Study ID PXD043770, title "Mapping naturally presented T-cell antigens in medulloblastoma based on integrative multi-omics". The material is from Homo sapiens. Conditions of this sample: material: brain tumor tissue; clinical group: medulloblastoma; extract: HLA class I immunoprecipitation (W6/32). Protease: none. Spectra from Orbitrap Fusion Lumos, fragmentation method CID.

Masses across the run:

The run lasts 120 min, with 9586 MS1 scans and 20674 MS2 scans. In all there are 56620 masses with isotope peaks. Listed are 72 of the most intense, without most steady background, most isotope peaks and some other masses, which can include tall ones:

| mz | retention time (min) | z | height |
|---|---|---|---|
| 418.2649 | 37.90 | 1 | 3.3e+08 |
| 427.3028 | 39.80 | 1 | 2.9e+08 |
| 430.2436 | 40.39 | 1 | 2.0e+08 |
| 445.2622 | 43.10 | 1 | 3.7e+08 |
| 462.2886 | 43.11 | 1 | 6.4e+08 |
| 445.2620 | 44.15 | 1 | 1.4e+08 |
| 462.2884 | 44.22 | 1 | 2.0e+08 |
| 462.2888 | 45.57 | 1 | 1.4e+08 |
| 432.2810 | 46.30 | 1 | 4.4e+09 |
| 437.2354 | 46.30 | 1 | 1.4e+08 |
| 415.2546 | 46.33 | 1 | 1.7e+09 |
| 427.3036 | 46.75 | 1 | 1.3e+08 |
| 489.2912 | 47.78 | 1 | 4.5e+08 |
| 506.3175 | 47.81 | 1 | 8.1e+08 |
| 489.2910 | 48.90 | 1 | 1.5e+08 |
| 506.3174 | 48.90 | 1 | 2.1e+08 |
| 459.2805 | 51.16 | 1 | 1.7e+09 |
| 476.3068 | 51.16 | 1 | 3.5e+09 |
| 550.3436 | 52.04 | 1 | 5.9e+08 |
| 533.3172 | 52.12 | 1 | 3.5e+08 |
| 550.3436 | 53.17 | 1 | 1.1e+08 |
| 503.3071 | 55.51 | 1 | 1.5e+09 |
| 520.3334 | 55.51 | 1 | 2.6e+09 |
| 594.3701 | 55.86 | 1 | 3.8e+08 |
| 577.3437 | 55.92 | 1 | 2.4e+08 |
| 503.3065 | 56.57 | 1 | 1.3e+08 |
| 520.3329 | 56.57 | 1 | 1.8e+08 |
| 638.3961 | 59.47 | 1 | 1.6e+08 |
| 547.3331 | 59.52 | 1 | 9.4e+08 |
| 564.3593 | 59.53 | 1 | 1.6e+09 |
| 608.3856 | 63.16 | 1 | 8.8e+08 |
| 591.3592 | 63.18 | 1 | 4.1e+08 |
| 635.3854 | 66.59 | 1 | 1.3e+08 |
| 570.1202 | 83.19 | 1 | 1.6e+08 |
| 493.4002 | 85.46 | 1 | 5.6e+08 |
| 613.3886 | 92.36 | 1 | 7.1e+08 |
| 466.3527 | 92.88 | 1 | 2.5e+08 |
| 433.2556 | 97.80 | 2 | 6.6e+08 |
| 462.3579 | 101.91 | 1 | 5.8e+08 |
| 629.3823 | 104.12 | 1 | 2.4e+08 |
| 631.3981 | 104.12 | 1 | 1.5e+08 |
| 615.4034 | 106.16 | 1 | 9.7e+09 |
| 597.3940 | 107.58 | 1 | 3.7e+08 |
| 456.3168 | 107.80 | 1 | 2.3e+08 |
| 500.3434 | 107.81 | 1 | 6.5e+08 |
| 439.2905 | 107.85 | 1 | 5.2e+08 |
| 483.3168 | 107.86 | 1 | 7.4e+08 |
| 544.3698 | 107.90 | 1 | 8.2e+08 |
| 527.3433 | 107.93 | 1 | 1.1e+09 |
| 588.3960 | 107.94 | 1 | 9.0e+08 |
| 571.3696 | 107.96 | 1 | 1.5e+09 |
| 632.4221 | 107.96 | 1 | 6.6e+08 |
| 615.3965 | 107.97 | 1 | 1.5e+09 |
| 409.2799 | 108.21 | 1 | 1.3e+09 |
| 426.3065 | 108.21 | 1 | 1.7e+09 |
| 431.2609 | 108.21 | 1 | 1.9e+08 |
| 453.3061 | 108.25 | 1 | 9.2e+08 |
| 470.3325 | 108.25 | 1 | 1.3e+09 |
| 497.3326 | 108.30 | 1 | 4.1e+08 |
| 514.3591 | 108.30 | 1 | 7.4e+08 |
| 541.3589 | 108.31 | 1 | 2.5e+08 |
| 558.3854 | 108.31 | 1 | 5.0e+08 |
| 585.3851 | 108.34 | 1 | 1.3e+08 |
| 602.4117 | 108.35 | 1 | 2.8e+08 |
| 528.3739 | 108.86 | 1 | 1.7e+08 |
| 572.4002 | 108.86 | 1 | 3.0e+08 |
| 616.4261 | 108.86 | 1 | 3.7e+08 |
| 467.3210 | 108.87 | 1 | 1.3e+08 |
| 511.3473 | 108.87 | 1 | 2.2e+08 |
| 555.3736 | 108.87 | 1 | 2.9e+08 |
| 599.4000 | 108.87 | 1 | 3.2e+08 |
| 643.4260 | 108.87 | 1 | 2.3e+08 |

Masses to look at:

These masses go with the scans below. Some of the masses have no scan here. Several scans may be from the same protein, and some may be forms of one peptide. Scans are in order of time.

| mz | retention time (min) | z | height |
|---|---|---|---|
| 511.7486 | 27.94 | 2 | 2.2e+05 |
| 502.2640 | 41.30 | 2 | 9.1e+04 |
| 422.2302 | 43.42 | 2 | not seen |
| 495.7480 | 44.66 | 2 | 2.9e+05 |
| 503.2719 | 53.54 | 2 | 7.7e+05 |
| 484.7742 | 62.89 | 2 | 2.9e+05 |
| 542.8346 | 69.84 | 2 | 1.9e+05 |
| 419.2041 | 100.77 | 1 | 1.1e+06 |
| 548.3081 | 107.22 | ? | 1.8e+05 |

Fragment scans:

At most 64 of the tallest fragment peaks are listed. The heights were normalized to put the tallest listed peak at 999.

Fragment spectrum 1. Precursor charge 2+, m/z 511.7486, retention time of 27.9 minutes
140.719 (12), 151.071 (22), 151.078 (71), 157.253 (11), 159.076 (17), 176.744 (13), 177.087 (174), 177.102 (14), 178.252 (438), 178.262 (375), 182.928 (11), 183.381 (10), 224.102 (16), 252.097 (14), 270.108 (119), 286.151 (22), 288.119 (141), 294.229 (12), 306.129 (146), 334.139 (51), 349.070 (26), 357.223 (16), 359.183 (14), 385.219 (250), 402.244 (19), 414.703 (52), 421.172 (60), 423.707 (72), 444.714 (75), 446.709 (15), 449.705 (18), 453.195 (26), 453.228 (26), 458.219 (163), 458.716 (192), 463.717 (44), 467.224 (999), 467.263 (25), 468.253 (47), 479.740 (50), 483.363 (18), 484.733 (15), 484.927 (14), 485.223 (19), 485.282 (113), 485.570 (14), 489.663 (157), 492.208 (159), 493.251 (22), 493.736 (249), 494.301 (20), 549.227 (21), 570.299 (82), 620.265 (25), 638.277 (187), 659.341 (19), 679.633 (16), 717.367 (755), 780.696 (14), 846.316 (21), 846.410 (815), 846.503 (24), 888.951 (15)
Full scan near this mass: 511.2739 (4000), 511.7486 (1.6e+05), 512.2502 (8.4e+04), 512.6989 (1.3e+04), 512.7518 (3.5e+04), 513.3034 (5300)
Leading candidate: REVQGFESA
How sure: 99%
Ions assigned:
140.719 12 ?
151.071 22 ?
151.078 71 ?
157.253 11 ?
159.076 17 y2-H2O
176.744 13 ?
177.087 174 y2
177.102 14 ?
178.252 438 ?
178.262 375 ?
182.928 11 ?
183.381 10 ?
224.102 16 ?
252.097 14 ?
270.108 119 ?
286.151 22 b2
288.119 141 y3-H2O
294.229 12 ?
306.129 146 y3
334.139 51 internal GFE
349.070 26 ?
357.223 16 a3
359.183 14 b6²⁺
385.219 250 b3
402.244 19 ?
414.703 52 b7-H2O²⁺
421.172 60 internal GFES
423.707 72 b7²⁺
444.714 75 ?
446.709 15 ?
449.705 18 ?
453.195 26 y4
453.228 26 ?
458.219 163 b8-H2O²⁺
458.716 192 b8-NH3²⁺
463.717 44 ?
467.224 999 b8²⁺
467.263 25 ?
468.253 47 ?
479.740 50 ?
483.363 18 ?
484.733 15 ?
484.927 14 ?
485.223 19 ?
485.282 113 ?
485.570 14 ?
489.663 157 ?
492.208 159 y5-H2O
493.251 22 ?
493.736 249 ?
494.301 20 ?
549.227 21 ?
570.299 82 b5
620.265 25 y6-H2O
638.277 187 y6
659.341 19 ?
679.633 16 ?
717.367 755 b6
780.696 14 ?
846.316 21 ?
846.410 815 b7
846.503 24 ?
888.951 15 ?

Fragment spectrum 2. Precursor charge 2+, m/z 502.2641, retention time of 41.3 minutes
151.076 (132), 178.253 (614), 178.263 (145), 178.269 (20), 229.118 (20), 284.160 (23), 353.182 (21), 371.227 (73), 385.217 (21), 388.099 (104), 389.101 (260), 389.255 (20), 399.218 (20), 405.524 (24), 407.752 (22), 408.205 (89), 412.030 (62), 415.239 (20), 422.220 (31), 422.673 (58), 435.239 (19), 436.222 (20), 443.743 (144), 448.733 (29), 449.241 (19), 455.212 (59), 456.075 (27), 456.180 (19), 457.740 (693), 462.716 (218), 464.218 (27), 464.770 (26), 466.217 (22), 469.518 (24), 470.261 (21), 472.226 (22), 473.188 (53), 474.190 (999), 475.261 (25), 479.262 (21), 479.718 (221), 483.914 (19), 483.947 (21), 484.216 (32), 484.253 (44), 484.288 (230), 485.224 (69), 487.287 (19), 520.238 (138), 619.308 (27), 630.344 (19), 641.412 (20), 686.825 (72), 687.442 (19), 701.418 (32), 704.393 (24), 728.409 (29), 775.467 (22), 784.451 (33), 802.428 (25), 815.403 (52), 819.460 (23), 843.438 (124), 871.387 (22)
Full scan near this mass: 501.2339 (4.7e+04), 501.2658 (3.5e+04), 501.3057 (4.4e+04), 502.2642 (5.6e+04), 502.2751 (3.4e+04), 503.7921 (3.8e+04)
Leading candidate: VERVPFDAA
How sure: 99%
Ions assigned:
151.076 132 ?
178.253 614 ?
178.263 145 ?
178.269 20 ?
229.118 20 b2
284.160 23 ?
353.182 21 ?
371.227 73 ?
385.217 21 b3
388.099 104 ?
389.101 260 ?
389.255 20 ?
399.218 20 ?
405.524 24 ?
407.752 22 ?
408.205 89 ?
412.030 62 ?
415.239 20 ?
422.220 31 b7²⁺
422.673 58 ?
435.239 19 ?
436.222 20 ?
443.743 144 ?
448.733 29 b8-H2O²⁺
449.241 19 ?
455.212 59 ?
456.075 27 ?
456.180 19 ?
457.740 693 b8²⁺
462.716 218 ?
464.218 27 ?
464.770 26 ?
466.217 22 ?
469.518 24 ?
470.261 21 ?
472.226 22 ?
473.188 53 ?
474.190 999 ?
475.261 25 ?
479.262 21 ?
479.718 221 ?
483.914 19 ?
483.947 21 ?
484.216 32 ?
484.253 44 ?
484.288 230 b4
485.224 69 ?
487.287 19 ?
520.238 138 y5
619.308 27 y6
630.344 19 ?
641.412 20 ?
686.825 72 ?
687.442 19 ?
701.418 32 ?
704.393 24 ?
728.409 29 b6
775.467 22 ?
784.451 33 ?
802.428 25 ?
815.403 52 ?
819.460 23 ?
843.438 124 b7
871.387 22 ?

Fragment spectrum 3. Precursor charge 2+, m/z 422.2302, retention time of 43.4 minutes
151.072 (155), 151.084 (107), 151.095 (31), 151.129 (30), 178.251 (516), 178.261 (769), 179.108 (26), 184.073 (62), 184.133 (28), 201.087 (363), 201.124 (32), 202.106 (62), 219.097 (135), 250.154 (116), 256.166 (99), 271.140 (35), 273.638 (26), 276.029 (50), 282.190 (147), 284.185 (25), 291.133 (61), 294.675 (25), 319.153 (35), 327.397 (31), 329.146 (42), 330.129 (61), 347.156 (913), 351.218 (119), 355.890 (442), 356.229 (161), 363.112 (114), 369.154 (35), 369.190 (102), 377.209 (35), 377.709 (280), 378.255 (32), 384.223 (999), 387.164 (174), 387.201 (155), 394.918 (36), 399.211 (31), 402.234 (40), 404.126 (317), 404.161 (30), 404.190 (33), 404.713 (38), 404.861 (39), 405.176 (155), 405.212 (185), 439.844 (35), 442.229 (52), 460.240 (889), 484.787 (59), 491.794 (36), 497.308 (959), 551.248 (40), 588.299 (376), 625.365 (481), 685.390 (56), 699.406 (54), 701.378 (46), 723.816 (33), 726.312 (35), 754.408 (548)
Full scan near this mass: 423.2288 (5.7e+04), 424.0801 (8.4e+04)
Leading candidate: AAIGALQEA
How sure: 98%
Ions assigned:
151.072 155 ?
151.084 107 ?
151.095 31 ?
151.129 30 ?
178.251 516 ?
178.261 769 ?
179.108 26 ?
184.073 62 ?
184.133 28 ?
201.087 363 y2-H2O
201.124 32 ?
202.106 62 ?
219.097 135 y2
250.154 116 ?
256.166 99 b3
271.140 35 ?
273.638 26 ?
276.029 50 ?
282.190 147 ?
284.185 25 ?
291.133 61 ?
294.675 25 ?
319.153 35 ?
327.397 31 ?
329.146 42 y3-H2O
330.129 61 y3-NH3
347.156 913 y3
351.218 119 ?
355.890 442 ?
356.229 161 a5
363.112 114 ?
369.154 35 ?
369.190 102 ?
377.209 35 ?
377.709 280 ?
378.255 32 ?
384.223 999 b5
387.164 174 ?
387.201 155 ?
394.918 36 ?
399.211 31 ?
402.234 40 ?
404.126 317 ?
404.161 30 ?
404.190 33 ?
404.713 38 ?
404.861 39 ?
405.176 155 ?
405.212 185 ?
439.844 35 ?
442.229 52 y4-H2O
460.240 889 y4
484.787 59 ?
491.794 36 ?
497.308 959 b6
551.248 40 ?
588.299 376 y6
625.365 481 b7
685.390 56 ?
699.406 54 ?
701.378 46 y7
723.816 33 ?
726.312 35 ?
754.408 548 b8

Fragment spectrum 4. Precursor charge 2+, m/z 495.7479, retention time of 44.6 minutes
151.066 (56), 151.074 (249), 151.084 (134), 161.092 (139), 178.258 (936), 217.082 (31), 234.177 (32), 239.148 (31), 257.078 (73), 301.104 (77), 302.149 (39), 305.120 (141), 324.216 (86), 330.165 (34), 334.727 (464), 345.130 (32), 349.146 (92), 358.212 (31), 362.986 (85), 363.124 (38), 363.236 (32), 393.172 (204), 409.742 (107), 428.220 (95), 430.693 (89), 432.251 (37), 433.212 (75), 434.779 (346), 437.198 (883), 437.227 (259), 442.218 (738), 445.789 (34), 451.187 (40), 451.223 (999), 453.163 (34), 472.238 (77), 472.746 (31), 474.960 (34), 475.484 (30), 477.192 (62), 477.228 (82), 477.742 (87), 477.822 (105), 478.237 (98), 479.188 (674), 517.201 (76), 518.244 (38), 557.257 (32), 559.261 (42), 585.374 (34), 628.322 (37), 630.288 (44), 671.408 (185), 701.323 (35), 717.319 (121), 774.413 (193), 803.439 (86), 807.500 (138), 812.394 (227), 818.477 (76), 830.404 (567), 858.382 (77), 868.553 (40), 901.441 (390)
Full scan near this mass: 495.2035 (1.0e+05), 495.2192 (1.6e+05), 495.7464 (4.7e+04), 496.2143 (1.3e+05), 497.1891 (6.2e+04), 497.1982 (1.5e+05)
Leading candidate: SEYHISIAA
How sure: 99%
Ions assigned:
151.066 56 ?
151.074 249 ?
151.084 134 ?
161.092 139 y2
178.258 936 ?
217.082 31 b2
234.177 32 ?
239.148 31 ?
257.078 73 ?
301.104 77 ?
302.149 39 ?
305.120 141 ?
324.216 86 ?
330.165 34 ?
334.727 464 ?
345.130 32 ?
349.146 92 ?
358.212 31 ?
362.986 85 ?
363.124 38 ?
363.236 32 ?
393.172 204 ?
409.742 107 ?
428.220 95 ?
430.693 89 ?
432.251 37 ?
433.212 75 ?
434.779 346 ?
437.198 883 ?
437.227 259 ?
442.218 738 b8-H2O²⁺
445.789 34 ?
451.187 40 ?
451.223 999 b8²⁺
453.163 34 ?
472.238 77 ?
472.746 31 ?
474.960 34 ?
475.484 30 ?
477.192 62 ?
477.228 82 ?
477.742 87 ?
477.822 105 ?
478.237 98 ?
479.188 674 ?
517.201 76 b4
518.244 38 ?
557.257 32 ?
559.261 42 ?
585.374 34 ?
628.322 37 ?
630.288 44 b5
671.408 185 ?
701.323 35 ?
717.319 121 b6
774.413 193 y7
803.439 86 ?
807.500 138 ?
812.394 227 b7-H2O
818.477 76 ?
830.404 567 b7
858.382 77 ?
868.553 40 ?
901.441 390 b8

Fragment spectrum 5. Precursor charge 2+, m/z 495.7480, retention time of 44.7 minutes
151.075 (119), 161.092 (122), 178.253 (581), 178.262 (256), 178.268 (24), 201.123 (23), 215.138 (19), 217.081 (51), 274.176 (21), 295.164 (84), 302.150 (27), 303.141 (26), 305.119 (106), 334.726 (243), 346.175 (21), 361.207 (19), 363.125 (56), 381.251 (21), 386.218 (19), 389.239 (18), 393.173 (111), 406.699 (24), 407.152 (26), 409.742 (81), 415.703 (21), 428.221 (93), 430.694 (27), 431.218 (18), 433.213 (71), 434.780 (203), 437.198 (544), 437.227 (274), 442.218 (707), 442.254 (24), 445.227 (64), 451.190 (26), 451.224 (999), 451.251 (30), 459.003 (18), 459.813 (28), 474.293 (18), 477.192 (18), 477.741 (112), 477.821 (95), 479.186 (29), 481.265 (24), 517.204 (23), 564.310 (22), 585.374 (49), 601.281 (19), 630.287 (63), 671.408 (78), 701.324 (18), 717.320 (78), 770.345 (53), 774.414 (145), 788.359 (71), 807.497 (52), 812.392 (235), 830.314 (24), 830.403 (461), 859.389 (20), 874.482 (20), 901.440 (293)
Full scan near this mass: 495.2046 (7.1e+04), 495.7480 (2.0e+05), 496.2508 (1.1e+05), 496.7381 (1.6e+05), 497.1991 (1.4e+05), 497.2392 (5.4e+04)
Same precursor as scan 4 and at about the same time. Recurring here: scan 4's b4, b5, b6, b7, b8, b8²⁺, y2 and y7.
Leading candidate: SEYHISIAA
How sure: 99%
Ions assigned:
151.075 119 ?
161.092 122 y2
178.253 581 ?
178.262 256 ?
178.268 24 ?
201.123 23 internal IS
215.138 19 ?
217.081 51 b2
274.176 21 y3
295.164 84 ?
302.150 27 ?
303.141 26 ?
305.119 106 ?
334.726 243 ?
346.175 21 ?
361.207 19 y4
363.125 56 ?
381.251 21 ?
386.218 19 ?
389.239 18 ?
393.173 111 ?
406.699 24 b7-H2O²⁺
407.152 26 ?
409.742 81 ?
415.703 21 b7²⁺
428.221 93 ?
430.694 27 ?
431.218 18 ?
433.213 71 ?
434.780 203 ?
437.198 544 ?
437.227 274 ?
442.218 707 b8-H2O²⁺
442.254 24 ?
445.227 64 ?
451.190 26 ?
451.224 999 b8²⁺
451.251 30 ?
459.003 18 ?
459.813 28 ?
474.293 18 y5
477.192 18 ?
477.741 112 ?
477.821 95 ?
479.186 29 ?
481.265 24 ?
517.204 23 b4
564.310 22 ?
585.374 49 ?
601.281 19 ?
630.287 63 b5
671.408 78 ?
701.324 18 ?
717.320 78 b6
770.345 53 ?
774.414 145 y7
788.359 71 ?
807.497 52 ?
812.392 235 b7-H2O
830.314 24 ?
830.403 461 b7
859.389 20 ?
874.482 20 ?
901.440 293 b8

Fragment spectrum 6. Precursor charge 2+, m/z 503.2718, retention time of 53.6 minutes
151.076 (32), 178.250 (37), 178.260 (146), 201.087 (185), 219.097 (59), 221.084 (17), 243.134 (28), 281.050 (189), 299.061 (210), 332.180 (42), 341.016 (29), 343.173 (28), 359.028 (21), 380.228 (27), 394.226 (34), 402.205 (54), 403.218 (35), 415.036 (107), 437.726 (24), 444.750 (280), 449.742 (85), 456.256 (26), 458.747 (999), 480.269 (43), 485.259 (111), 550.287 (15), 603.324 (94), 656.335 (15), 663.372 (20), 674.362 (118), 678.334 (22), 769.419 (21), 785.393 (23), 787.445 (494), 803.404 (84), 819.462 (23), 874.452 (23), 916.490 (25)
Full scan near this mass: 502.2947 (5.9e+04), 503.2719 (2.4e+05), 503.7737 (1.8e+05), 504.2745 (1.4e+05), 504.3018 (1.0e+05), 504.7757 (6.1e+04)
Leading candidate: GERIFALEA
How sure: 99%
Ions assigned:
151.076 32 ?
178.250 37 ?
178.260 146 ?
201.087 185 y2-H2O
219.097 59 y2
221.084 17 ?
243.134 28 internal LE
281.050 189 ?
299.061 210 ?
332.180 42 y3
341.016 29 ?
343.173 28 b3
359.028 21 ?
380.228 27 ?
394.226 34 b7²⁺
402.205 54 ?
403.218 35 y4
415.036 107 ?
437.726 24 ?
444.750 280 ?
449.742 85 b8-H2O²⁺
456.256 26 b4
458.747 999 b8²⁺
480.269 43 ?
485.259 111 ?
550.287 15 y5
603.324 94 b5
656.335 15 ?
663.372 20 y6
674.362 118 b6
678.334 22 ?
769.419 21 ?
785.393 23 ?
787.445 494 b7
803.404 84 ?
819.462 23 ?
874.452 23 ?
916.490 25 b8

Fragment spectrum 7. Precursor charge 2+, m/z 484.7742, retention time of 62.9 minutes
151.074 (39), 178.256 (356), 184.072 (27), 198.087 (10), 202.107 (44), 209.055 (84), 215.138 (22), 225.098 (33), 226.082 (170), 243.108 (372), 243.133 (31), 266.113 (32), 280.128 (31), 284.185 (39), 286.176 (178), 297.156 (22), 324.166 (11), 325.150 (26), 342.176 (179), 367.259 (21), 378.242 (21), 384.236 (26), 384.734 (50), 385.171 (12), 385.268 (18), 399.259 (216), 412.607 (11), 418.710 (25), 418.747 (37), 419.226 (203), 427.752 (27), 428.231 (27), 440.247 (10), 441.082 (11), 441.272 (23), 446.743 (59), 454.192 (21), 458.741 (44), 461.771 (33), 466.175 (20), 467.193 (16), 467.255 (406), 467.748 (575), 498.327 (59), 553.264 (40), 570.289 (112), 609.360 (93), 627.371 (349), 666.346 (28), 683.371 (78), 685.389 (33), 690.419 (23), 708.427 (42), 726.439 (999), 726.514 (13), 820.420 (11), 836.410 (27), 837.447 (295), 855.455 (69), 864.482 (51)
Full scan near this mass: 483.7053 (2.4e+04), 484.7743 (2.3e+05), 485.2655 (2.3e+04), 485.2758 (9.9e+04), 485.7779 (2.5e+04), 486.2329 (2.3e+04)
Leading candidate: LNNEVIPGL
How sure: 99%
Ions assigned:
151.074 39 ?
178.256 356 ?
184.072 27 ?
198.087 10 ?
202.107 44 ?
209.055 84 ?
215.138 22 ?
225.098 33 ?
226.082 170 ?
243.108 372 ?
243.133 31 ?
266.113 32 ?
280.128 31 ?
284.185 39 ?
286.176 178 y3
297.156 22 ?
324.166 11 b3-H2O
325.150 26 b3-NH3
342.176 179 b3
367.259 21 ?
378.242 21 ?
384.236 26 ?
384.734 50 ?
385.171 12 ?
385.268 18 ?
399.259 216 y4
412.607 11 ?
418.710 25 ?
418.747 37 ?
419.226 203 ?
427.752 27 ?
428.231 27 ?
440.247 10 ?
441.082 11 ?
441.272 23 ?
446.743 59 ?
454.192 21 b4-NH3
458.741 44 ?
461.771 33 ?
466.175 20 ?
467.193 16 ?
467.255 406 ?
467.748 575 ?
498.327 59 y5
553.264 40 b5-NH3
570.289 112 b5
609.360 93 y6-H2O
627.371 349 y6
666.346 28 b6-NH3
683.371 78 b6
685.389 33 ?
690.419 23 ?
708.427 42 ?
726.439 999 ?
726.514 13 ?
820.420 11 b8-NH3
836.410 27 ?
837.447 295 b8
855.455 69 y8
864.482 51 ?

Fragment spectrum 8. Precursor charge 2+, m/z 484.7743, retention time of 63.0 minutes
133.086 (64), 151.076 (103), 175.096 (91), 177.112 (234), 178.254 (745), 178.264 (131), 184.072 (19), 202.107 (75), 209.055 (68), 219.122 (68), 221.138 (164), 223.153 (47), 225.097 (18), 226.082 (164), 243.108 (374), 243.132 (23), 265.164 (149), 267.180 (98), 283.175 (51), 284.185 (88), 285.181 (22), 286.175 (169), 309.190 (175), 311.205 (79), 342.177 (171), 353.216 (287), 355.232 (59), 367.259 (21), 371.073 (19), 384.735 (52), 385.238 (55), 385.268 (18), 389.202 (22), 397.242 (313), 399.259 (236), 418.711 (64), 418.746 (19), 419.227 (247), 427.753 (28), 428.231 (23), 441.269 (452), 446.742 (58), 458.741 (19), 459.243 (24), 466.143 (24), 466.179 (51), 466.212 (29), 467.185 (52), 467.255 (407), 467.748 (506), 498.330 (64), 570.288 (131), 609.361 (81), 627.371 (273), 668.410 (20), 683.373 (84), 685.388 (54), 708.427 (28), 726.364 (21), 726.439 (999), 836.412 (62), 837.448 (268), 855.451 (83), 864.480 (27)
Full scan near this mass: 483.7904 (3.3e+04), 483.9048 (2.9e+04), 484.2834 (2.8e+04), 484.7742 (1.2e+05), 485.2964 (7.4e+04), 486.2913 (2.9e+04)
Same precursor as scan 7 and at about the same time. Recurring here: scan 7's b5, b6, b8, y3, y4, y5, y6 and y8.
Leading candidate: LNNEVIPGL
How sure: 99%
Ions assigned:
133.086 64 ?
151.076 103 ?
175.096 91 ?
177.112 234 ?
178.254 745 ?
178.264 131 ?
184.072 19 ?
202.107 75 ?
209.055 68 ?
219.122 68 ?
221.138 164 ?
223.153 47 ?
225.097 18 ?
226.082 164 ?
243.108 374 ?
243.132 23 ?
265.164 149 ?
267.180 98 ?
283.175 51 ?
284.185 88 ?
285.181 22 ?
286.175 169 y3
309.190 175 ?
311.205 79 ?
342.177 171 b3
353.216 287 ?
355.232 59 ?
367.259 21 ?
371.073 19 ?
384.735 52 ?
385.238 55 ?
385.268 18 ?
389.202 22 ?
397.242 313 ?
399.259 236 y4
418.711 64 ?
418.746 19 ?
419.227 247 ?
427.753 28 ?
428.231 23 ?
441.269 452 ?
446.742 58 ?
458.741 19 ?
459.243 24 ?
466.143 24 ?
466.179 51 ?
466.212 29 ?
467.185 52 ?
467.255 407 ?
467.748 506 ?
498.330 64 y5
570.288 131 b5
609.361 81 y6-H2O
627.371 273 y6
668.410 20 ?
683.373 84 b6
685.388 54 ?
708.427 28 ?
726.364 21 ?
726.439 999 ?
836.412 62 ?
837.448 268 b8
855.451 83 y8
864.480 27 ?

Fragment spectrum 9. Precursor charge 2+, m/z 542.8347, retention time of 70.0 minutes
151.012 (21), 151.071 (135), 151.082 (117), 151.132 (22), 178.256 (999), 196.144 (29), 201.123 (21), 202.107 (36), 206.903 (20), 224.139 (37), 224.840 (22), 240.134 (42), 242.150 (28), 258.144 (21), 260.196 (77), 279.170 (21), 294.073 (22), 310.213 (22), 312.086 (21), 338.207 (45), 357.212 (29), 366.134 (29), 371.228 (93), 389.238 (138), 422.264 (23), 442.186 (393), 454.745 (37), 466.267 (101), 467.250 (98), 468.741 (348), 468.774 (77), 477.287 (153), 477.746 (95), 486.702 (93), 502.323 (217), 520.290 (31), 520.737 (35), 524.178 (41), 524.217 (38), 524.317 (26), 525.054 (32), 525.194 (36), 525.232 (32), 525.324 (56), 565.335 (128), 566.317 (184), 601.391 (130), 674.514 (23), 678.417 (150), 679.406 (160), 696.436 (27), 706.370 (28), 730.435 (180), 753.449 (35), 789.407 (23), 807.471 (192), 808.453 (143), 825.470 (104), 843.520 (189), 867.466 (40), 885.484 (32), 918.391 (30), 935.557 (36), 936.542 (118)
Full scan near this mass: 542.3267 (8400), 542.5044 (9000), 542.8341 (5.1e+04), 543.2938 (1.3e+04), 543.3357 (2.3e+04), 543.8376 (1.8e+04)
Leading candidate: QLIEVIEKL
How sure: 99%
Ions assigned:
151.012 21 ?
151.071 135 ?
151.082 117 ?
151.132 22 ?
178.256 999 ?
196.144 29 ?
201.123 21 ?
202.107 36 ?
206.903 20 ?
224.139 37 b2-H2O
224.840 22 ?
240.134 42 internal EK-H2O
242.150 28 b2
258.144 21 internal EK
260.196 77 y2
279.170 21 ?
294.073 22 ?
310.213 22 ?
312.086 21 ?
338.207 45 b3-NH3
357.212 29 ?
366.134 29 ?
371.228 93 y3-H2O
389.238 138 y3
422.264 23 y7²⁺
442.186 393 ?
454.745 37 ?
466.267 101 b4-H2O
467.250 98 b4-NH3
468.741 348 ?
468.774 77 b8-NH3²⁺
477.287 153 b8²⁺
477.746 95 ?
486.702 93 ?
502.323 217 y4
520.290 31 ?
520.737 35 ?
524.178 41 ?
524.217 38 ?
524.317 26 ?
525.054 32 ?
525.194 36 ?
525.232 32 ?
525.324 56 ?
565.335 128 b5-H2O
566.317 184 b5-NH3
601.391 130 y5
674.514 23 ?
678.417 150 b6-H2O
679.406 160 b6-NH3
696.436 27 ?
706.370 28 ?
730.435 180 y6
753.449 35 ?
789.407 23 ?
807.471 192 ?
808.453 143 ?
825.470 104 b7
843.520 189 y7
867.466 40 ?
885.484 32 ?
918.391 30 ?
935.557 36 b8-H2O
936.542 118 b8-NH3

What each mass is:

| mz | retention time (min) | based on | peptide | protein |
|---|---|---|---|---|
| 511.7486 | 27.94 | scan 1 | REVQGFESA | GSN |
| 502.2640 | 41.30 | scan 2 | VERVPFDAA | GSN |
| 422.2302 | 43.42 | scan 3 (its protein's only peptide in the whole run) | AAIGALQEA | H3-3A (or a close relative) (rests on one peptide) |
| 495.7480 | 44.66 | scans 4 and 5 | SEYHISIAA | ITGA1 |
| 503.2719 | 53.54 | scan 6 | GERIFALEA | ITGA1 |
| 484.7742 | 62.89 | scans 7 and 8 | LNNEVIPGL | ITGB3 |
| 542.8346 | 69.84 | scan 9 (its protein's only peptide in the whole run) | QLIEVIEKL | AP3B2 (rests on one peptide) |
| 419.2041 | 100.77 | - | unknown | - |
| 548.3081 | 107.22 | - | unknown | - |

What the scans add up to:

- Scans 1 and 2: 2 peptides of Gelsolin (GSN, P06396). These scans cover residues 147-155 and 417-425 of its 782 residues.
- Scans 4, 5 and 6: 2 peptides of Integrin alpha-1 (ITGA1, P56199). These scans cover residues 356-364 and 957-965 of its 1179 residues.